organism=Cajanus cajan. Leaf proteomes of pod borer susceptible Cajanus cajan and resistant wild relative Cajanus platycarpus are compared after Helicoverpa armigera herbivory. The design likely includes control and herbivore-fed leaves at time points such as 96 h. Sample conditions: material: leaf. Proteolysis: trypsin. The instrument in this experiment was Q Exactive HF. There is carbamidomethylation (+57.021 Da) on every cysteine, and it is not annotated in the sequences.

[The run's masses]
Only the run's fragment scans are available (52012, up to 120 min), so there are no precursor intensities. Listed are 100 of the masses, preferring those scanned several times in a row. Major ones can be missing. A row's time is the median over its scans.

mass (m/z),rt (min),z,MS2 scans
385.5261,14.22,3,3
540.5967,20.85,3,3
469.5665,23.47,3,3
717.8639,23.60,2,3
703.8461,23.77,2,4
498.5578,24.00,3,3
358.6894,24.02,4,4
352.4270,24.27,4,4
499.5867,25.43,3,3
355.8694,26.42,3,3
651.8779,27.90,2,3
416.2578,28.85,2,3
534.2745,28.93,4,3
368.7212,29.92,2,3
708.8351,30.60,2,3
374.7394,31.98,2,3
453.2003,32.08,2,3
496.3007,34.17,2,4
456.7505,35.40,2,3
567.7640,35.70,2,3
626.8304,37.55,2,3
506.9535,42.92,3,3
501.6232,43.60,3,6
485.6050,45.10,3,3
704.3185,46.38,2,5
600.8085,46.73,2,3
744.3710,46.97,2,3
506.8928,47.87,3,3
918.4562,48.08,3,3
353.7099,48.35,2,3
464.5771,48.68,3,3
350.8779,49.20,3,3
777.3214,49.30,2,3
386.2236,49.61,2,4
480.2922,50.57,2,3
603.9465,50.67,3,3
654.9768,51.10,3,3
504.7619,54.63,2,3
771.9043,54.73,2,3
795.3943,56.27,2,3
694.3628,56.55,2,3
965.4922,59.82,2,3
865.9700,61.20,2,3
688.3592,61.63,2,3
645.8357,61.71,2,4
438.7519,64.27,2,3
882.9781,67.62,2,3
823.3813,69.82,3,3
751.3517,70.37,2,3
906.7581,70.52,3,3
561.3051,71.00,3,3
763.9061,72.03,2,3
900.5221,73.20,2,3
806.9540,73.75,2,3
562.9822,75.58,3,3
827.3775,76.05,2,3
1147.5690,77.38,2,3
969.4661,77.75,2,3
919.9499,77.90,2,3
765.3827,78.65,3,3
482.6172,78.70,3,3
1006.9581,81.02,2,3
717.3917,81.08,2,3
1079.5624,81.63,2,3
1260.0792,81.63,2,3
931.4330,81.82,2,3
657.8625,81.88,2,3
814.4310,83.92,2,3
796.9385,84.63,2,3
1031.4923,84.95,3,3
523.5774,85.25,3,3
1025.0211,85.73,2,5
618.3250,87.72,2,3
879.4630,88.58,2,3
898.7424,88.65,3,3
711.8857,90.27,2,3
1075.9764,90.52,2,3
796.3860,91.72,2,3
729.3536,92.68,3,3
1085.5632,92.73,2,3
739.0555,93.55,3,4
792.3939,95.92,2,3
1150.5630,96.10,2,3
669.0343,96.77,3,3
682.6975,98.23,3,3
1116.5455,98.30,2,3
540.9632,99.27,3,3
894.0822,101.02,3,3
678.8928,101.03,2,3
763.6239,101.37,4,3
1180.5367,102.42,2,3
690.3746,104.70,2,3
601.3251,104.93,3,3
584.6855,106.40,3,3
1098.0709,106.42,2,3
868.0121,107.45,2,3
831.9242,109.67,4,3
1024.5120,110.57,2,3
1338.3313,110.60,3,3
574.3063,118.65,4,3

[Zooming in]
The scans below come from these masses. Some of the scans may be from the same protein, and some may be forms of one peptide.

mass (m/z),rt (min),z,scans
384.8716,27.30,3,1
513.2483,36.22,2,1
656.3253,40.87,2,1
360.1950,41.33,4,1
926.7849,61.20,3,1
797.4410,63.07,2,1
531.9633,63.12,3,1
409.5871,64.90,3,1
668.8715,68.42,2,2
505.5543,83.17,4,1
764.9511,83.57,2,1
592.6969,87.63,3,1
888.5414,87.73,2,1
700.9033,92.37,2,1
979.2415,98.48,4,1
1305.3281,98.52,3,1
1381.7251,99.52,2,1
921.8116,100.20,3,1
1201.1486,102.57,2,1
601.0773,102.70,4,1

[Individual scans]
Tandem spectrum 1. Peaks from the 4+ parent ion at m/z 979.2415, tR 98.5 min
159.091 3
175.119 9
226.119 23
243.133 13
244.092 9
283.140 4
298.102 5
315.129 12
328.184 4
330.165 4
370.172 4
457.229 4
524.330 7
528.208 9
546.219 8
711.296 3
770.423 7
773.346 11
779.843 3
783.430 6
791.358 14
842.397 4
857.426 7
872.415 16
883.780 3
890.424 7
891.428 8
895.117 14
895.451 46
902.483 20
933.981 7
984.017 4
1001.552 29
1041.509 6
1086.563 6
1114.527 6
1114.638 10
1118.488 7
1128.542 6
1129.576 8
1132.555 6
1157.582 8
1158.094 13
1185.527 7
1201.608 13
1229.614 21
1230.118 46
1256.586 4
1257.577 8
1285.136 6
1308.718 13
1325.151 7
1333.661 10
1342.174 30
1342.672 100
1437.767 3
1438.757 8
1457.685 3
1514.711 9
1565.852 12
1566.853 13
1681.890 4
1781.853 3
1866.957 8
Sequence: QDAFTLDVLEVPQGSGSGFVWDKEGHIVTNYHVIR
Reliability: confident
Marked peaks:
159.091 3 W immonium
175.119 9 y1
226.119 23 internal-PQ
243.133 13 internal-LE
244.092 9 b2
283.140 4 internal-PQG
298.102 5 b3-17
315.129 12 b3
328.184 4 internal-LDV
330.165 4 internal-TLD
370.172 4 internal-PQGS
457.229 4 internal-DVLE
524.330 7 y4
528.208 9 unassigned
546.219 8 b5-17
711.296 3 unassigned
770.423 7 unassigned
773.346 11 b7-18
779.843 3 unassigned
783.430 6 y13(2+)
791.358 14 b7
842.397 4 unassigned
857.426 7 unassigned
872.415 16 b8-18
883.780 3 unassigned
890.424 7 b8
891.428 8 b8 iso1
895.117 14 y24(3+)
895.451 46 unassigned
902.483 20 y7
933.981 7 y15(2+)
984.017 4 unassigned
1001.552 29 y8
1041.509 6 unassigned
1086.563 6 unassigned
1114.527 6 unassigned
1114.638 10 y9
1118.488 7 unassigned
1128.542 6 unassigned
1129.576 8 unassigned
1132.555 6 b10
1157.582 8 y20(2+)
1158.094 13 y20(2+) iso1
1185.527 7 unassigned
1201.608 13 unassigned
1229.614 21 y22(2+)
1230.118 46 y22(2+) iso1
1256.586 4 unassigned
1257.577 8 unassigned
1285.136 6 y23-17(2+)
1308.718 13 y11
1325.151 7 unassigned
1333.661 10 y24-17(2+)
1342.174 30 y24(2+)
1342.672 100 unassigned
1437.767 3 y12
1438.757 8 unassigned
1457.685 3 unassigned
1514.711 9 unassigned
1565.852 12 y13
1566.853 13 y13 iso1
1681.890 4 unassigned
1781.853 3 unassigned
1866.957 8 y15

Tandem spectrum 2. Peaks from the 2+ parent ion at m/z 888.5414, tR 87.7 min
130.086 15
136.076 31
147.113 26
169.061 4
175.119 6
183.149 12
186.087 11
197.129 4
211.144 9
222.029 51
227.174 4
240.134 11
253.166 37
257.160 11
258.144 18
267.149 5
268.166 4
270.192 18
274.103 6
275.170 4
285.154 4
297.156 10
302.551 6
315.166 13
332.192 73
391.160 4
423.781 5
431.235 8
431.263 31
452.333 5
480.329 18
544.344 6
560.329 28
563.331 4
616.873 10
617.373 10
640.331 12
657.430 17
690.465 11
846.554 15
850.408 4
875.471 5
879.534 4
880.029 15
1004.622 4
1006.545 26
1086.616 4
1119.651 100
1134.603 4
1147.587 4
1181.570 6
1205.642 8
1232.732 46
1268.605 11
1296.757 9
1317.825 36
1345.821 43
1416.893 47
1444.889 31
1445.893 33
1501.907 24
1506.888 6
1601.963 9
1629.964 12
Sequence: LRPIPIGVSADLLVGQK
Reliability: confident
Marked peaks:
130.086 15 y1-17
136.076 31 unassigned
147.113 26 y1
169.061 4 unassigned
175.119 6 unassigned
183.149 12 internal-PI-28
186.087 11 internal-GQ
197.129 4 unassigned
211.144 9 internal-PI
222.029 51 unassigned
227.174 4 internal-LL
240.134 11 unassigned
253.166 37 b2-17
257.160 11 y2-18
258.144 18 y2-17
267.149 5 unassigned
268.166 4 internal-PIG
270.192 18 b2
274.103 6 internal-SAD
275.170 4 y2
285.154 4 internal-VGQ
297.156 10 unassigned
302.551 6 unassigned
315.166 13 y3-17
332.192 73 y3
391.160 4 unassigned
423.781 5 b8(2+)
431.235 8 unassigned
431.263 31 y4
452.333 5 a4
480.329 18 b4
544.344 6 y5
560.329 28 b11(2+)
563.331 4 unassigned
616.873 10 b12(2+)
617.373 10 b12(2+) iso1
640.331 12 unassigned
657.430 17 y6
690.465 11 b6
846.554 15 b8
850.408 4 unassigned
875.471 5 unassigned
879.534 4 parent-18(2+)
880.029 15 parent-17(2+)
1004.622 4 b10
1006.545 26 unassigned
1086.616 4 y11
1119.651 100 b11
1134.603 4 unassigned
1147.587 4 unassigned
1181.570 6 unassigned
1205.642 8 unassigned
1232.732 46 b12
1268.605 11 unassigned
1296.757 9 y13
1317.825 36 a13
1345.821 43 b13
1416.893 47 a14
1444.889 31 b14
1445.893 33 b14 iso1
1501.907 24 b15
1506.888 6 y15
1601.963 9 a16
1629.964 12 b16

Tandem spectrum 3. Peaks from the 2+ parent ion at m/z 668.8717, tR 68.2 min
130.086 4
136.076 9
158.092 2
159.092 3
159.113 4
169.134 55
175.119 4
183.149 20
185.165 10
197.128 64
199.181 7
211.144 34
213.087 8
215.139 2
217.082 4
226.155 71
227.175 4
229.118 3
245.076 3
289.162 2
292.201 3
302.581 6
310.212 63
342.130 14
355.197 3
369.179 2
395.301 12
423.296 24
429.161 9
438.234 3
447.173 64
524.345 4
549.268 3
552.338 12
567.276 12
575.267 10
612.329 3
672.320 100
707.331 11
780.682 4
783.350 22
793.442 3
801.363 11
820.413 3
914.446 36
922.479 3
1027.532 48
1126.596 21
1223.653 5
Sequence: IPVILEPKPDES
Reliability: confident
Marked peaks:
130.086 4 unassigned
136.076 9 unassigned
158.092 2 unassigned
159.092 3 unassigned
159.113 4 unassigned
169.134 55 internal-PV-28
175.119 4 unassigned
183.149 20 a2
185.165 10 unassigned
197.128 64 internal-PV
199.181 7 internal-IL-28
211.144 34 b2
213.087 8 internal-PD
215.139 2 unassigned
217.082 4 y2-18
226.155 71 internal-PK
227.175 4 internal-IL
229.118 3 unassigned
245.076 3 internal-DE
289.162 2 unassigned
292.201 3 b3-18
302.581 6 unassigned
310.212 63 b3
342.130 14 internal-PDE
355.197 3 internal-EPK
369.179 2 unassigned
395.301 12 a4
423.296 24 b4
429.161 9 y4-18
438.234 3 internal-PKPD
447.173 64 y4
524.345 4 unassigned
549.268 3 unassigned
552.338 12 internal-PVILE
567.276 12 internal-PKPDE
575.267 10 y5
612.329 3 y11(2+)
672.320 100 y6
707.331 11 unassigned
780.682 4 unassigned
783.350 22 y7-18
793.442 3 unassigned
801.363 11 y7
820.413 3 unassigned
914.446 36 y8
922.479 3 unassigned
1027.532 48 y9
1126.596 21 y10
1223.653 5 y11

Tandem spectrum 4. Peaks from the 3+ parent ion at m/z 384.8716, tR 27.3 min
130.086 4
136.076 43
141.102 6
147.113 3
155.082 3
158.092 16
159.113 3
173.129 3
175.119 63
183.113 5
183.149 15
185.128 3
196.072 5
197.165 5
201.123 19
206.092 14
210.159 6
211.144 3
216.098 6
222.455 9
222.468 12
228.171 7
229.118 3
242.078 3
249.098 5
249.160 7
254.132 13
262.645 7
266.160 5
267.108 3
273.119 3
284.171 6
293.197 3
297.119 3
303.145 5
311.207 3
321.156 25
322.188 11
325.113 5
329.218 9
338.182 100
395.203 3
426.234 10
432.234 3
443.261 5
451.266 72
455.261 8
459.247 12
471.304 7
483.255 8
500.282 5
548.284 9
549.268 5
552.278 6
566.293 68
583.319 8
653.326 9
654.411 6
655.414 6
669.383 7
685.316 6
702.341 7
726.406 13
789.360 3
Sequence: KVTNGSDLYR
Reliability: confident
Marked peaks:
130.086 4 unassigned
136.076 43 Y immonium
141.102 6 unassigned
147.113 3 unassigned
155.082 3 unassigned
158.092 16 y1-17
159.113 3 unassigned
173.129 3 internal-VT-28
175.119 63 y1
183.113 5 internal-VT-18
183.149 15 unassigned
185.128 3 unassigned
196.072 5 unassigned
197.165 5 unassigned
201.123 19 internal-VT
206.092 14 unassigned
210.159 6 b2-18
211.144 3 b2-17
216.098 6 internal-TN
222.455 9 unassigned
222.468 12 unassigned
228.171 7 b2
229.118 3 internal-DL
242.078 3 unassigned
249.098 5 unassigned
249.160 7 unassigned
254.132 13 unassigned
262.645 7 unassigned
266.160 5 unassigned
267.108 3 unassigned
273.119 3 internal-TNG
284.171 6 unassigned
293.197 3 unassigned
297.119 3 unassigned
303.145 5 unassigned
311.207 3 b3-18
321.156 25 y2-17
322.188 11 unassigned
325.113 5 unassigned
329.218 9 b3
338.182 100 y2
395.203 3 unassigned
426.234 10 b4-17
432.234 3 unassigned
443.261 5 b4
451.266 72 y3
455.261 8 unassigned
459.247 12 unassigned
471.304 7 unassigned
483.255 8 b5-17
500.282 5 b5
548.284 9 y4-18
549.268 5 y4-17
552.278 6 unassigned
566.293 68 y4
583.319 8 unassigned
653.326 9 y5
654.411 6 unassigned
655.414 6 unassigned
669.383 7 unassigned
685.316 6 b7-17
702.341 7 b7
726.406 13 unassigned
789.360 3 unassigned

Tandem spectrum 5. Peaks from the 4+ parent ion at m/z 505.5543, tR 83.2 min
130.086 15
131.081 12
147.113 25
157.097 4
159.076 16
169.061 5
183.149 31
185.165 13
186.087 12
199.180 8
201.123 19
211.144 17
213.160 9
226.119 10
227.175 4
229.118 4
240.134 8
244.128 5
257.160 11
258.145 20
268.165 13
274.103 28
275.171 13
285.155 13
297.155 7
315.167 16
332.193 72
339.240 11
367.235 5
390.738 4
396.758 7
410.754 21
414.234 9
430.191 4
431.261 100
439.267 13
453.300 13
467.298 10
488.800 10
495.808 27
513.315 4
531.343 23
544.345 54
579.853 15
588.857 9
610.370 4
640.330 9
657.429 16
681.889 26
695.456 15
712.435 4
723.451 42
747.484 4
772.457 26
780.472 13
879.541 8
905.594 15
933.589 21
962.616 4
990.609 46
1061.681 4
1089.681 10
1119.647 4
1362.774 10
Compared with scan 2, the neutral mass is about 243.12 Da heavier. Recurring here: that scan's y1, y2, y3, y4, y5 and y6. Moved by the same mass: that scan's b2 to 513.315 (b4 here), b4 to 723.451 (b6 here), b6 to 933.589 (b8 here), b8 to 1089.681 (b10 here), b11 to 1362.774 (b13 here).
Sequence: DKLRPIPIGVSADLLVGQK
Reliability: confident
Marked peaks:
130.086 15 y1-17
131.081 12 internal-SA-28
147.113 25 y1
157.097 4 internal-GV
159.076 16 internal-SA
169.061 5 unassigned
183.149 31 internal-PI-28
185.165 13 internal-LV-28
186.087 12 internal-GQ
199.180 8 internal-LL-28
201.123 19 internal-DL-28
211.144 17 internal-PI
213.160 9 internal-LV
226.119 10 b2-18
227.175 4 internal-LL
229.118 4 internal-DL
240.134 8 unassigned
244.128 5 b2
257.160 11 b4(2+)
258.145 20 y2-17
268.165 13 internal-PIG
274.103 28 internal-SAD
275.171 13 y2
285.155 13 internal-VGQ
297.155 7 unassigned
315.167 16 y3-17
332.193 72 y3
339.240 11 unassigned
367.235 5 internal-PIGV
390.738 4 unassigned
396.758 7 unassigned
410.754 21 b7(2+)
414.234 9 y4-17
430.191 4 unassigned
431.261 100 y4
439.267 13 unassigned
453.300 13 unassigned
467.298 10 b8(2+)
488.800 10 unassigned
495.808 27 b9(2+)
513.315 4 b4
531.343 23 unassigned
544.345 54 y5
579.853 15 b11-18(2+)
588.857 9 b11(2+)
610.370 4 b5
640.330 9 unassigned
657.429 16 y6
681.889 26 b13(2+)
695.456 15 a6
712.435 4 unassigned
723.451 42 b6
747.484 4 unassigned
772.457 26 y7
780.472 13 unassigned
879.541 8 y17-18(2+)
905.594 15 a8
933.589 21 b8
962.616 4 a9
990.609 46 b9
1061.681 4 a10
1089.681 10 b10
1119.647 4 unassigned
1362.774 10 b13

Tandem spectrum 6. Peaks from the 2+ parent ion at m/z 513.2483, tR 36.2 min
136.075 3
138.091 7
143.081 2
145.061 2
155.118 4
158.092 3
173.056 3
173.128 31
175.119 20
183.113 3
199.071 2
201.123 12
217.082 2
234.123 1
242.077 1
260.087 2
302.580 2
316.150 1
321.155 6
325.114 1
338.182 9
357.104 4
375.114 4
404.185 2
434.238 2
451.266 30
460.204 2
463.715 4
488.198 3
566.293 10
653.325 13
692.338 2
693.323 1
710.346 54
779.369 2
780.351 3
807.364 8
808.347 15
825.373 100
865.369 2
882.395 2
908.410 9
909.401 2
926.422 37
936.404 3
Compared with scan 4, the neutral mass is about 127.11 Da lighter. The peaks in common include that scan's y1, y2, y3, y4 and y5. Moved by the same mass: scan 4's b4 to 316.150 (b3 here).
Sequence: VTN[Deamidated]GSDLYR
Reliability: confident
Marked peaks:
136.075 3 Y immonium
138.091 7 unassigned
143.081 2 unassigned
145.061 2 internal-GS
155.118 4 unassigned
158.092 3 y1-17
173.056 3 internal-N[Deamidated]G
173.128 31 a2
175.119 20 y1
183.113 3 b2-18
199.071 2 internal-TN[Deamidated]-18
201.123 12 b2
217.082 2 internal-TN[Deamidated]
234.123 1 unassigned
242.077 1 internal-N[Deamidated]GS-18
260.087 2 internal-N[Deamidated]GS
302.580 2 unassigned
316.150 1 b3
321.155 6 y2-17
325.114 1 unassigned
338.182 9 y2
357.104 4 unassigned
375.114 4 internal-N[Deamidated]GSD
404.185 2 y7-18(2+)
434.238 2 y3-17
451.266 30 y3
460.204 2 b5
463.715 4 y8(2+)
488.198 3 unassigned
566.293 10 y4
653.325 13 y5
692.338 2 y6-18
693.323 1 y6-17
710.346 54 y6
779.369 2 unassigned
780.351 3 unassigned
807.364 8 y7-18
808.347 15 y7-17
825.373 100 y7
865.369 2 unassigned
882.395 2 unassigned
908.410 9 y8-18
909.401 2 y8-17
926.422 37 y8
936.404 3 unassigned

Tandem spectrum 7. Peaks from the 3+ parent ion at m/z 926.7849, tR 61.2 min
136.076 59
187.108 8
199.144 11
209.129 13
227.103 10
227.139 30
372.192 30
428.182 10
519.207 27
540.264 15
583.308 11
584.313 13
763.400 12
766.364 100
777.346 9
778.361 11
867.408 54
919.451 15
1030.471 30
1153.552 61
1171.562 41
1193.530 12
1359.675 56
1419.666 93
Sequence: not identified

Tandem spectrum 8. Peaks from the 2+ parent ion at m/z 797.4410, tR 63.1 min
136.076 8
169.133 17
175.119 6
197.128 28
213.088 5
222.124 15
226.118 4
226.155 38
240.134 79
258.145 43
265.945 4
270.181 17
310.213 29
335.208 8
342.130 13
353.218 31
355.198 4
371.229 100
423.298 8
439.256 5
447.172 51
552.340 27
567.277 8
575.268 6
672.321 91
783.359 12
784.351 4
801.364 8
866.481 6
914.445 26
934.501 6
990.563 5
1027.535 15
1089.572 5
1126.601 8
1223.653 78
Compared with scan 3, the neutral mass is about 257.14 Da heavier. The peaks in common include scan 3's y4, y5, y6, y7, y8, y9, y10 and y11.
Sequence: EKIPVILEPKPDES
Reliability: confident
Marked peaks:
136.076 8 unassigned
169.133 17 internal-PV-28
175.119 6 unassigned
197.128 28 internal-PV
213.088 5 internal-PD
222.124 15 unassigned
226.118 4 unassigned
226.155 38 internal-PK
240.134 79 b2-18
258.145 43 b2
265.945 4 unassigned
270.181 17 unassigned
310.213 29 internal-IPV
335.208 8 unassigned
342.130 13 internal-PDE
353.218 31 b3-18
355.198 4 internal-EPK
371.229 100 b3
423.298 8 internal-IPVI
439.256 5 unassigned
447.172 51 y4
552.340 27 internal-PVILE
567.277 8 internal-PKPDE
575.268 6 y5
672.321 91 y6
783.359 12 y7-18
784.351 4 unassigned
801.364 8 y7
866.481 6 unassigned
914.445 26 y8
934.501 6 unassigned
990.563 5 unassigned
1027.535 15 y9
1089.572 5 unassigned
1126.601 8 y10
1223.653 78 y11

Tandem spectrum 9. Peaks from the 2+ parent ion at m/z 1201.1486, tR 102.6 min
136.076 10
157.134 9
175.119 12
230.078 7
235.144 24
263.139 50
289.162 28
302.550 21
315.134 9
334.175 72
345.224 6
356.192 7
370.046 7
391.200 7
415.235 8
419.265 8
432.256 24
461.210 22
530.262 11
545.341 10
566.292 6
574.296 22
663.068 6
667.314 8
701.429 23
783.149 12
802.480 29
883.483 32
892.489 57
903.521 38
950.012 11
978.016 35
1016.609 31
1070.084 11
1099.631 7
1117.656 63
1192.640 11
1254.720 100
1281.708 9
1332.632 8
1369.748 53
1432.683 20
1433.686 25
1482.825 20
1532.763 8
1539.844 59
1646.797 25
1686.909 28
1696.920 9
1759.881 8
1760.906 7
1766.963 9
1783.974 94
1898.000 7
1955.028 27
Sequence: VYAIGNPFGLDHTLTTGVISGLR
Reliability: confident
Marked peaks:
136.076 10 Y immonium
157.134 9 unassigned
175.119 12 y1
230.078 7 unassigned
235.144 24 a2
263.139 50 b2
289.162 28 unassigned
302.550 21 unassigned
315.134 9 unassigned
334.175 72 b3
345.224 6 y3
356.192 7 internal-AIGN
370.046 7 unassigned
391.200 7 unassigned
415.235 8 y4-17
419.265 8 unassigned
432.256 24 y4
461.210 22 unassigned
530.262 11 internal-PFGLD
545.341 10 y5
566.292 6 unassigned
574.296 22 unassigned
663.068 6 unassigned
667.314 8 unassigned
701.429 23 y7
783.149 12 unassigned
802.480 29 y8
883.483 32 y17-18(2+)
892.489 57 y17(2+)
903.521 38 y9
950.012 11 unassigned
978.016 35 y19(2+)
1016.609 31 y10
1070.084 11 y21(2+)
1099.631 7 y11-18
1117.656 63 y11
1192.640 11 parent-17(2+)
1254.720 100 y12
1281.708 9 unassigned
1332.632 8 unassigned
1369.748 53 y13
1432.683 20 unassigned
1433.686 25 unassigned
1482.825 20 y14
1532.763 8 unassigned
1539.844 59 y15
1646.797 25 unassigned
1686.909 28 y16
1696.920 9 unassigned
1759.881 8 unassigned
1760.906 7 unassigned
1766.963 9 y17-17
1783.974 94 y17
1898.000 7 y18
1955.028 27 y19

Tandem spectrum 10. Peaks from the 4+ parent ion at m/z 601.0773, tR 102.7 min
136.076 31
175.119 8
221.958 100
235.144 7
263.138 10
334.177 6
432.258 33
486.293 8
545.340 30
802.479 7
Same neutral mass as scan 9, in a different charge state and at about the same time. Shared peaks include that scan's b2, b3, y1, y4, y5 and y8.
Sequence: VYAIGNPFGLDHTLTTGVISGLR
Reliability: probable
Marked peaks:
136.076 31 Y immonium
175.119 8 y1
221.958 100 unassigned
235.144 7 a2
263.138 10 b2
334.177 6 b3
432.258 33 y4
486.293 8 unassigned
545.340 30 y5
802.479 7 y8

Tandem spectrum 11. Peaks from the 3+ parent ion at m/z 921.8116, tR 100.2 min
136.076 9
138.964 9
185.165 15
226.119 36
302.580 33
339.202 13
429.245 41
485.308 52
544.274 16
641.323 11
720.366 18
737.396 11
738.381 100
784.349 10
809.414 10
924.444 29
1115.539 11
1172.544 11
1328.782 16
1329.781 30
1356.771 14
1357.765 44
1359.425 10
Sequence: FAPDQSVEQLGVSGVLVLDAPPN[Deamidated]GPAGK
Reliability: probable
Marked peaks:
136.076 9 unassigned
138.964 9 unassigned
185.165 15 unassigned
226.119 36 internal-GPA
302.580 33 unassigned
339.202 13 unassigned
429.245 41 y5
485.308 52 unassigned
544.274 16 y6
641.323 11 y7
720.366 18 unassigned
737.396 11 unassigned
738.381 100 y8
784.349 10 unassigned
809.414 10 y9
924.444 29 y10
1115.539 11 b10
1172.544 11 b11
1328.782 16 unassigned
1329.781 30 unassigned
1356.771 14 unassigned
1357.765 44 unassigned
1359.425 10 unassigned

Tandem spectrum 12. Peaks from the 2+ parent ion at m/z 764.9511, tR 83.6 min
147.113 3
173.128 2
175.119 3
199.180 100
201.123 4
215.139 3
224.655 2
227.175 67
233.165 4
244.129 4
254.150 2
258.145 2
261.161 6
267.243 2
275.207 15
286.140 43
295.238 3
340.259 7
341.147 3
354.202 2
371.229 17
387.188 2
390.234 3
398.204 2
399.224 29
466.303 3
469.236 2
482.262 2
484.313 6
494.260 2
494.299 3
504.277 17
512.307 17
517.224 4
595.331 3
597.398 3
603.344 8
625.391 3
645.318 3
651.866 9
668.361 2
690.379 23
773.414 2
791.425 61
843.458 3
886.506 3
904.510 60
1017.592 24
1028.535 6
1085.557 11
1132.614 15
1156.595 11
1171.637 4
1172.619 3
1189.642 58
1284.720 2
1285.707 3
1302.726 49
Sequence: LILGDIITSVNDKK
Reliability: confident
Marked peaks:
147.113 3 y1
173.128 2 unassigned
175.119 3 unassigned
199.180 100 a2
201.123 4 unassigned
215.139 3 internal-IT
224.655 2 unassigned
227.175 67 b2
233.165 4 unassigned
244.129 4 internal-DK
254.150 2 unassigned
258.145 2 unassigned
261.161 6 unassigned
267.243 2 unassigned
275.207 15 y2
286.140 43 internal-LGD
295.238 3 unassigned
340.259 7 b3
341.147 3 unassigned
354.202 2 unassigned
371.229 17 unassigned
387.188 2 unassigned
390.234 3 y3
398.204 2 unassigned
399.224 29 internal-ILGD
466.303 3 unassigned
469.236 2 unassigned
482.262 2 unassigned
484.313 6 a5
494.260 2 unassigned
494.299 3 b5-18
504.277 17 y4
512.307 17 b5
517.224 4 unassigned
595.331 3 unassigned
597.398 3 a6
603.344 8 y5
625.391 3 b6
645.318 3 unassigned
651.866 9 y12(2+)
668.361 2 unassigned
690.379 23 y6
773.414 2 y7-18
791.425 61 y7
843.458 3 unassigned
886.506 3 y8-18
904.510 60 y8
1017.592 24 y9
1028.535 6 unassigned
1085.557 11 unassigned
1132.614 15 y10
1156.595 11 unassigned
1171.637 4 y11-18
1172.619 3 y11-17
1189.642 58 y11
1284.720 2 y12-18
1285.707 3 y12-17
1302.726 49 y12
Looks chimeric with: FLIAGGGAPEIELSR (2+, m/z 765.42): 175.119 y1 | 261.161 b2 | 843.458 y7 | 1028.535 y10 | 1085.557 y11 | 1156.595 y12

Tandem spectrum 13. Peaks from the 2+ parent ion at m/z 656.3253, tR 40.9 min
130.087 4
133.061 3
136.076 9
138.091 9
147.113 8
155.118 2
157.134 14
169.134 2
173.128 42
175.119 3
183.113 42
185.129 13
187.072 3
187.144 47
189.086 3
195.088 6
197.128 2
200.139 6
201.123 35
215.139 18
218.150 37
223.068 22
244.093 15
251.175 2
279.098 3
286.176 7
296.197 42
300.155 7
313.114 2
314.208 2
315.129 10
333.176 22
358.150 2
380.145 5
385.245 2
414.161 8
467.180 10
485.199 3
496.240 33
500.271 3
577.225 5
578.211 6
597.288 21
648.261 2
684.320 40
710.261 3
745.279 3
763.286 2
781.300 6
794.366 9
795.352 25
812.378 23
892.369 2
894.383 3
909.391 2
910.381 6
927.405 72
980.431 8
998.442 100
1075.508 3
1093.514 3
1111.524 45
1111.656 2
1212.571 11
Sequence: VTLADQSTYDAK
Reliability: confident
Marked peaks:
130.087 4 y1-17
133.061 3 unassigned
136.076 9 Y immonium
138.091 9 unassigned
147.113 8 y1
155.118 2 unassigned
157.134 14 internal-LA-28
169.134 2 unassigned
173.128 42 a2
175.119 3 unassigned
183.113 42 b2-18
185.129 13 internal-LA
187.072 3 internal-AD
187.144 47 internal-TL-28
189.086 3 internal-ST
195.088 6 unassigned
197.128 2 internal-TL-18
200.139 6 y2-18
201.123 35 b2
215.139 18 internal-TL
218.150 37 y2
223.068 22 unassigned
244.093 15 internal-DQ
251.175 2 unassigned
279.098 3 internal-YD
286.176 7 internal-TLA
296.197 42 b3-18
300.155 7 internal-LAD
313.114 2 unassigned
314.208 2 b3
315.129 10 internal-ADQ
333.176 22 y3
358.150 2 unassigned
380.145 5 internal-TYD
385.245 2 b4
414.161 8 unassigned
467.180 10 internal-STYD
485.199 3 unassigned
496.240 33 y4
500.271 3 b5
577.225 5 unassigned
578.211 6 unassigned
597.288 21 y5
648.261 2 unassigned
684.320 40 y6
710.261 3 unassigned
745.279 3 unassigned
763.286 2 unassigned
781.300 6 unassigned
794.366 9 y7-18
795.352 25 y7-17
812.378 23 y7
892.369 2 unassigned
894.383 3 unassigned
909.391 2 y8-18
910.381 6 y8-17
927.405 72 y8
980.431 8 y9-18
998.442 100 y9
1075.508 3 unassigned
1093.514 3 y10-18
1111.524 45 y10
1111.656 2 unassigned
1212.571 11 y11

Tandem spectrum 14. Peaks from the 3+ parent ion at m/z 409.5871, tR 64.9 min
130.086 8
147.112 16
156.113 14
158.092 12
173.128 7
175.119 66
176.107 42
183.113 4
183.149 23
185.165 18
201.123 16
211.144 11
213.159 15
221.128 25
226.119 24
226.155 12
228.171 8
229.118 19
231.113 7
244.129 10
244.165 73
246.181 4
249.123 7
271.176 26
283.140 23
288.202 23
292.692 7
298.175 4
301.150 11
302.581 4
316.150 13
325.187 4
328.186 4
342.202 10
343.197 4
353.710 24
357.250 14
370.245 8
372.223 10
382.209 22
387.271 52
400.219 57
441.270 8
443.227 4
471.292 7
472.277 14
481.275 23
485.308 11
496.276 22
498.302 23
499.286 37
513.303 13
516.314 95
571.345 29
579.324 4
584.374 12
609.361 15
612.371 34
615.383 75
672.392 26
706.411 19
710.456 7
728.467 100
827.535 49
Sequence: VGDKVIVEVLR
Reliability: confident
Marked peaks:
130.086 8 unassigned
147.112 16 unassigned
156.113 14 unassigned
158.092 12 y1-17
173.128 7 unassigned
175.119 66 y1
176.107 42 unassigned
183.113 4 unassigned
183.149 23 unassigned
185.165 18 internal-VI-28
201.123 16 internal-VE-28
211.144 11 unassigned
213.159 15 internal-VI
221.128 25 unassigned
226.119 24 unassigned
226.155 12 unassigned
228.171 8 internal-KV
229.118 19 internal-VE
231.113 7 unassigned
244.129 10 a3
244.165 73 unassigned
246.181 4 unassigned
249.123 7 unassigned
271.176 26 y2-17
283.140 23 unassigned
288.202 23 y2
292.692 7 unassigned
298.175 4 b6-17(2+)
301.150 11 internal-GDK
302.581 4 unassigned
316.150 13 unassigned
325.187 4 unassigned
328.186 4 internal-VEV
342.202 10 internal-IVE
343.197 4 internal-DKV
353.710 24 unassigned
357.250 14 unassigned
370.245 8 y3-17
372.223 10 a4
382.209 22 b4-18
387.271 52 y3
400.219 57 b4
441.270 8 internal-VIVE
443.227 4 unassigned
471.292 7 a5
472.277 14 unassigned
481.275 23 b5-18
485.308 11 unassigned
496.276 22 unassigned
498.302 23 y4-18
499.286 37 b5
513.303 13 unassigned
516.314 95 y4
571.345 29 unassigned
579.324 4 unassigned
584.374 12 a6
609.361 15 unassigned
612.371 34 b6
615.383 75 y5
672.392 26 unassigned
706.411 19 unassigned
710.456 7 y6-18
728.467 100 y6
827.535 49 y7

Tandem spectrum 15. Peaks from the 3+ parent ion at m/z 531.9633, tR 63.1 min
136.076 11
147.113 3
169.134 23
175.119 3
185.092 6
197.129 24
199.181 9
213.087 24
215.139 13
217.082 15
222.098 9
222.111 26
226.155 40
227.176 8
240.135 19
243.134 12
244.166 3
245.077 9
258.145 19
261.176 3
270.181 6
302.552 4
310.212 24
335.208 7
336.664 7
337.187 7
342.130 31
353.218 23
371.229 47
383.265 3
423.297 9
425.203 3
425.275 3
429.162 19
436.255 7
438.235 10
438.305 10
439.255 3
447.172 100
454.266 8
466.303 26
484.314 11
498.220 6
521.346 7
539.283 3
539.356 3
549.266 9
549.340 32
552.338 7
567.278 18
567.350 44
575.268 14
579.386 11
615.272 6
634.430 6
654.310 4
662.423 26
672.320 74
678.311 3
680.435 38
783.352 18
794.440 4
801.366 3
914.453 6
Same neutral mass as scan 8, in a different charge state and at about the same time. The peaks in common include that scan's b2, b3, y4, y5, y6, y7 and y8.
Sequence: EKIPVILEPKPDES
Reliability: confident
Marked peaks:
136.076 11 unassigned
147.113 3 unassigned
169.134 23 internal-PV-28
175.119 3 unassigned
185.092 6 internal-PD-28
197.129 24 internal-PV
199.181 9 internal-IL-28
213.087 24 internal-PD
215.139 13 internal-LE-28
217.082 15 y2-18
222.098 9 unassigned
222.111 26 unassigned
226.155 40 internal-PK
227.176 8 internal-IL
240.135 19 b2-18
243.134 12 internal-LE
244.166 3 unassigned
245.077 9 internal-DE
258.145 19 b2
261.176 3 unassigned
270.181 6 unassigned
302.552 4 unassigned
310.212 24 internal-IPV
335.208 7 unassigned
336.664 7 y6(2+)
337.187 7 unassigned
342.130 31 internal-PDE
353.218 23 b3-18
371.229 47 b3
383.265 3 unassigned
423.297 9 internal-IPVI
425.203 3 unassigned
425.275 3 unassigned
429.162 19 y4-18
436.255 7 unassigned
438.235 10 internal-PKPD
438.305 10 internal-KIPV
439.255 3 unassigned
447.172 100 y4
454.266 8 unassigned
466.303 26 unassigned
484.314 11 unassigned
498.220 6 unassigned
521.346 7 unassigned
539.283 3 unassigned
539.356 3 a5
549.266 9 unassigned
549.340 32 b5-18
552.338 7 internal-PVILE
567.278 18 internal-PKPDE
567.350 44 b5
575.268 14 y5
579.386 11 unassigned
615.272 6 unassigned
634.430 6 unassigned
654.310 4 y6-18
662.423 26 b6-18
672.320 74 y6
678.311 3 unassigned
680.435 38 b6
783.352 18 y7-18
794.440 4 unassigned
801.366 3 y7
914.453 6 y8

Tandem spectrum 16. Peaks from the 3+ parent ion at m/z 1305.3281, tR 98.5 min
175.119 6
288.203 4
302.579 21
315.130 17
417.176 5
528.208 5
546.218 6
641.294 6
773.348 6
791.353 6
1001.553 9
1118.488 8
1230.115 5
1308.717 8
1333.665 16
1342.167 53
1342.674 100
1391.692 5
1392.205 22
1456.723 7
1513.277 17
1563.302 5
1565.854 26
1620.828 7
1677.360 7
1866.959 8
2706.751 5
Same neutral mass as scan 1, at another charge and at about the same time. Recurring here: scan 1's b3, b7, y1, y8, y11, y13, y15 and y24(2+).
Sequence: QDAFTLDVLEVPQGSGSGFVWDKEGHIVTNYHVIR
Reliability: probable
Marked peaks:
175.119 6 y1
288.203 4 y2
302.579 21 unassigned
315.130 17 b3
417.176 5 unassigned
528.208 5 unassigned
546.218 6 b5-17
641.294 6 unassigned
773.348 6 b7-18
791.353 6 b7
1001.553 9 y8
1118.488 8 unassigned
1230.115 5 unassigned
1308.717 8 y11
1333.665 16 y24-17(2+)
1342.167 53 y24(2+)
1342.674 100 y24(2+) iso1
1391.692 5 unassigned
1392.205 22 unassigned
1456.723 7 b13
1513.277 17 unassigned
1563.302 5 unassigned
1565.854 26 y13
1620.828 7 unassigned
1677.360 7 unassigned
1866.959 8 y15
2706.751 5 unassigned

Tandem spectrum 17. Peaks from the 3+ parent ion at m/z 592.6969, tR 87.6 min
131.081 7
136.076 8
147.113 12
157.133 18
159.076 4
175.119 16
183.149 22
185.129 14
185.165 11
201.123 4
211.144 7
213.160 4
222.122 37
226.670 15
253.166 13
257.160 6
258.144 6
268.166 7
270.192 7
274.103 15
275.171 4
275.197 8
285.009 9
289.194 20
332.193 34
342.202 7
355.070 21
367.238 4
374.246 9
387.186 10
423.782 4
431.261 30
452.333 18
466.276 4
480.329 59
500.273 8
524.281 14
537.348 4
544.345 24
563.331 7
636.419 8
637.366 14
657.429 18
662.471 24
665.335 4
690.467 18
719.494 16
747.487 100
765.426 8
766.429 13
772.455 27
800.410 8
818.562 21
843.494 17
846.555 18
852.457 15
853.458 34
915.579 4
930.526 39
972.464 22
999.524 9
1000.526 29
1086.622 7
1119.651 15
The same neutral mass as scan 2, in a different charge state and at about the same time. The peaks in common include scan 2's b11, y1, y2, y3, y4, y5, y6 and y11.
Sequence: LRPIPIGVSADLLVGQK
Reliability: confident
Marked peaks:
131.081 7 internal-SA-28
136.076 8 unassigned
147.113 12 y1
157.133 18 unassigned
159.076 4 internal-SA
175.119 16 b3-18(2+)
183.149 22 internal-PI-28
185.129 14 unassigned
185.165 11 internal-LV-28
201.123 4 unassigned
211.144 7 internal-PI
213.160 4 internal-LV
222.122 37 unassigned
226.670 15 unassigned
253.166 13 b2-17
257.160 6 y2-18
258.144 6 y2-17
268.166 7 internal-PIG
270.192 7 b2
274.103 15 internal-SAD
275.171 4 y2
275.197 8 unassigned
285.009 9 unassigned
289.194 20 b5(2+)
332.193 34 y3
342.202 7 internal-DLL
355.070 21 unassigned
367.238 4 unassigned
374.246 9 b7(2+)
387.186 10 internal-SADL
423.782 4 b8(2+)
431.261 30 y4
452.333 18 a4
466.276 4 unassigned
480.329 59 b4
500.273 8 unassigned
524.281 14 unassigned
537.348 4 unassigned
544.345 24 y5
563.331 7 unassigned
636.419 8 unassigned
637.366 14 unassigned
657.429 18 y6
662.471 24 a6
665.335 4 unassigned
690.467 18 b6
719.494 16 a7
747.487 100 b7
765.426 8 unassigned
766.429 13 unassigned
772.455 27 y7
800.410 8 unassigned
818.562 21 a8
843.494 17 y8
846.555 18 b8
852.457 15 unassigned
853.458 34 unassigned
915.579 4 b9-18
930.526 39 y9
972.464 22 unassigned
999.524 9 unassigned
1000.526 29 unassigned
1086.622 7 y11
1119.651 15 b11

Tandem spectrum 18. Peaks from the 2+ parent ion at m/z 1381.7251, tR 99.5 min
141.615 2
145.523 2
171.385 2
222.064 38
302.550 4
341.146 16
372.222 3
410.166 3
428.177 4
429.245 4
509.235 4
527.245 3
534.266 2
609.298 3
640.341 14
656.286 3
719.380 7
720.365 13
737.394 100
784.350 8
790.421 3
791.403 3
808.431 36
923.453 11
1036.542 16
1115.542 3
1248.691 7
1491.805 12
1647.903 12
Compared with scan 11, this peptide measures about 0.98 Da lighter. The peaks in common include that scan's b10 and y5. Shifted by that mass: that scan's y7 to 640.341, y8 to 737.394, y9 to 808.431, y10 to 923.453.
Sequence: FAPDQSVEQLGVSGVLVLDAPPNGPAGK
Reliability: probable
Marked peaks:
141.615 2 unassigned
145.523 2 unassigned
171.385 2 unassigned
222.064 38 unassigned
302.550 4 unassigned
341.146 16 internal-PDQ
372.222 3 y4
410.166 3 unassigned
428.177 4 internal-PDQS
429.245 4 y5
509.235 4 unassigned
527.245 3 internal-PDQSV
534.266 2 internal-PPNGPA
609.298 3 unassigned
640.341 14 y7
656.286 3 internal-PDQSVE
719.380 7 unassigned
720.365 13 y8-17
737.394 100 y8
784.350 8 unassigned
790.421 3 unassigned
791.403 3 y9-17
808.431 36 y9
923.453 11 y10
1036.542 16 y11
1115.542 3 b10
1248.691 7 y13
1491.805 12 y16
1647.903 12 y18

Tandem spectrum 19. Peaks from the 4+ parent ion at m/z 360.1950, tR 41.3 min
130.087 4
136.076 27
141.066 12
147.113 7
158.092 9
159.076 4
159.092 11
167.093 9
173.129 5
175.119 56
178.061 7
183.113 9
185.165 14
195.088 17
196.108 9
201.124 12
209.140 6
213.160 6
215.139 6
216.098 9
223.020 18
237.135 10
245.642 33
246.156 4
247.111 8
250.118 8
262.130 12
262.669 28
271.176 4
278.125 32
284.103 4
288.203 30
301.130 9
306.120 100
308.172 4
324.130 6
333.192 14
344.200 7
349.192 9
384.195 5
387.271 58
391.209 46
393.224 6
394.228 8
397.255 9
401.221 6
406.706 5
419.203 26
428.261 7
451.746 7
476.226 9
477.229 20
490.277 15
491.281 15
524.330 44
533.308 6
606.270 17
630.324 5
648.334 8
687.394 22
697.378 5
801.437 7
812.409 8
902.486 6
Against scan 1, this peptide measures about 2476.19 Da lighter. Shared peaks include scan 1's y1, y4 and y7.
Sequence: EGHIVTNYHVIR
Reliability: confident
Marked peaks:
130.087 4 unassigned
136.076 27 Y immonium
141.066 12 unassigned
147.113 7 unassigned
158.092 9 y1-17
159.076 4 a2
159.092 11 unassigned
167.093 9 internal-GH-28
173.129 5 internal-VT-28
175.119 56 y1
178.061 7 unassigned
183.113 9 internal-VT-18
185.165 14 internal-IV-28
195.088 17 internal-GH
196.108 9 unassigned
201.124 12 internal-VT
209.140 6 internal-HV-28
213.160 6 internal-IV
215.139 6 unassigned
216.098 9 internal-TN
223.020 18 unassigned
237.135 10 internal-HV
245.642 33 unassigned
246.156 4 unassigned
247.111 8 unassigned
250.118 8 unassigned
262.130 12 unassigned
262.669 28 y4(2+)
271.176 4 y2-17
278.125 32 unassigned
284.103 4 unassigned
288.203 30 y2
301.130 9 internal-YH
306.120 100 b3-18
308.172 4 internal-GHI
324.130 6 b3
333.192 14 unassigned
344.200 7 y5(2+)
349.192 9 unassigned
384.195 5 b10(3+)
387.271 58 y3
391.209 46 unassigned
393.224 6 unassigned
394.228 8 unassigned
397.255 9 unassigned
401.221 6 y6(2+)
406.706 5 unassigned
419.203 26 b4-18
428.261 7 unassigned
451.746 7 y7(2+)
476.226 9 unassigned
477.229 20 unassigned
490.277 15 unassigned
491.281 15 unassigned
524.330 44 y4
533.308 6 unassigned
606.270 17 unassigned
630.324 5 unassigned
648.334 8 unassigned
687.394 22 y5
697.378 5 unassigned
801.437 7 y6
812.409 8 unassigned
902.486 6 y7

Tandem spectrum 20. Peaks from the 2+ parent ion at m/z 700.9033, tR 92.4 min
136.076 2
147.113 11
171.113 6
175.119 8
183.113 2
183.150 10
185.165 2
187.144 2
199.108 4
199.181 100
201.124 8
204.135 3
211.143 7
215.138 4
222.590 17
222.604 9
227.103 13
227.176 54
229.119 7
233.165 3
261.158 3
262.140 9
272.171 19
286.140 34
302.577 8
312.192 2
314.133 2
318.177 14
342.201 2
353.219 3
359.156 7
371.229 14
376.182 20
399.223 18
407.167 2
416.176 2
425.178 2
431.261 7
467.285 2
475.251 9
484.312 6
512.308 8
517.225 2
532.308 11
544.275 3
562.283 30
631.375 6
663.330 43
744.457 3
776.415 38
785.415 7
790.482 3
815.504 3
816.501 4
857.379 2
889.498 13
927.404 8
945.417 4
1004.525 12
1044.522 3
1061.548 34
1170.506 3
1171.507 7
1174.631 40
Against scan 12, the neutral mass is about 128.10 Da lighter. Recurring here: scan 12's b2, b5 and y1. Shifted by that mass: scan 12's y3 to 262.140 (y2 here), y4 to 376.182 (y3 here), y5 to 475.251 (y4 here), y6 to 562.283 (y5 here), y7 to 663.330 (y6 here).
Sequence: LILGDIITSVNDK
Reliability: confident
Marked peaks:
136.076 2 unassigned
147.113 11 y1
171.113 6 internal-LG
175.119 8 unassigned
183.113 2 unassigned
183.150 10 unassigned
185.165 2 unassigned
187.144 2 internal-IT-28
199.108 4 unassigned
199.181 100 a2
201.124 8 internal-DI-28
204.135 3 unassigned
211.143 7 unassigned
215.138 4 internal-IT
222.590 17 unassigned
222.604 9 unassigned
227.103 13 unassigned
227.176 54 b2
229.119 7 internal-DI
233.165 3 unassigned
261.158 3 unassigned
262.140 9 y2
272.171 19 unassigned
286.140 34 internal-LGD
302.577 8 unassigned
312.192 2 unassigned
314.133 2 unassigned
318.177 14 unassigned
342.201 2 internal-DII
353.219 3 unassigned
359.156 7 y3-17
371.229 14 unassigned
376.182 20 y3
399.223 18 internal-ILGD
407.167 2 unassigned
416.176 2 internal-SVND
425.178 2 unassigned
431.261 7 unassigned
467.285 2 unassigned
475.251 9 y4
484.312 6 a5
512.308 8 b5
517.225 2 unassigned
532.308 11 unassigned
544.275 3 y5-18
562.283 30 y5
631.375 6 unassigned
663.330 43 y6
744.457 3 unassigned
776.415 38 y7
785.415 7 unassigned
790.482 3 unassigned
815.504 3 unassigned
816.501 4 unassigned
857.379 2 unassigned
889.498 13 y8
927.404 8 unassigned
945.417 4 unassigned
1004.525 12 y9
1044.522 3 y10-17
1061.548 34 y10
1170.506 3 unassigned
1171.507 7 unassigned
1174.631 40 y11

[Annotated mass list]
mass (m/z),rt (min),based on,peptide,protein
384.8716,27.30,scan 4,KVTNGSDLYR,PDZ domain-containing protein (A0A151R9Y8)
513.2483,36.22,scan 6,VTN[Deamidated]GSDLYR,PDZ domain-containing protein (A0A151R9Y8)
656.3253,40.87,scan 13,VTLADQSTYDAK,PDZ domain-containing protein (A0A151R9Y8)
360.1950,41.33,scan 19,EGHIVTNYHVIR,PDZ domain-containing protein (A0A151R9Y8)
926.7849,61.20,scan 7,unknown,-
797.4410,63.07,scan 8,EKIPVILEPKPDES,PDZ domain-containing protein (A0A151R9Y8)
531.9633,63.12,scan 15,EKIPVILEPKPDES,PDZ domain-containing protein (A0A151R9Y8)
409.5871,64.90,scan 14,VGDKVIVEVLR,PDZ domain-containing protein (A0A151R9Y8)
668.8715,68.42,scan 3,IPVILEPKPDES,PDZ domain-containing protein (A0A151R9Y8)
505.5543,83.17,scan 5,DKLRPIPIGVSADLLVGQK,PDZ domain-containing protein (A0A151R9Y8)
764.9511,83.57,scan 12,LILGDIITSVNDKK,PDZ domain-containing protein (A0A151R9Y8)
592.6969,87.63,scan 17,LRPIPIGVSADLLVGQK,PDZ domain-containing protein (A0A151R9Y8)
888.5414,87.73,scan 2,LRPIPIGVSADLLVGQK,PDZ domain-containing protein (A0A151R9Y8)
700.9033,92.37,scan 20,LILGDIITSVNDK,PDZ domain-containing protein (A0A151R9Y8)
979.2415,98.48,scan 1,QDAFTLDVLEVPQGSGSGFVWDKEGHIVTNYHVIR,PDZ domain-containing protein (A0A151R9Y8)
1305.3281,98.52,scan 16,QDAFTLDVLEVPQGSGSGFVWDKEGHIVTNYHVIR,PDZ domain-containing protein (A0A151R9Y8)
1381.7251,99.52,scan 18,FAPDQSVEQLGVSGVLVLDAPPNGPAGK,PDZ domain-containing protein (A0A151R9Y8)
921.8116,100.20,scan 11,FAPDQSVEQLGVSGVLVLDAPPN[Deamidated]GPAGK,PDZ domain-containing protein (A0A151R9Y8)
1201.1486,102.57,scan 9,VYAIGNPFGLDHTLTTGVISGLR,PDZ domain-containing protein (A0A151R9Y8)
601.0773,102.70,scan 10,VYAIGNPFGLDHTLTTGVISGLR,PDZ domain-containing protein (A0A151R9Y8)

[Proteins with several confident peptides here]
- Scans 1, 2, 3, 4, 5, 6, 8, 9, 10, 11, 12, 13, 14, 15, 16, 17, 18, 19 and 20: 14 peptides of PDZ domain-containing protein (KK1_039388, A0A151R9Y8). These scans cover residues 135-169, 176-187, 207-248, 334-361, 375-397, 404-414 and 419-432 of its 432 residues.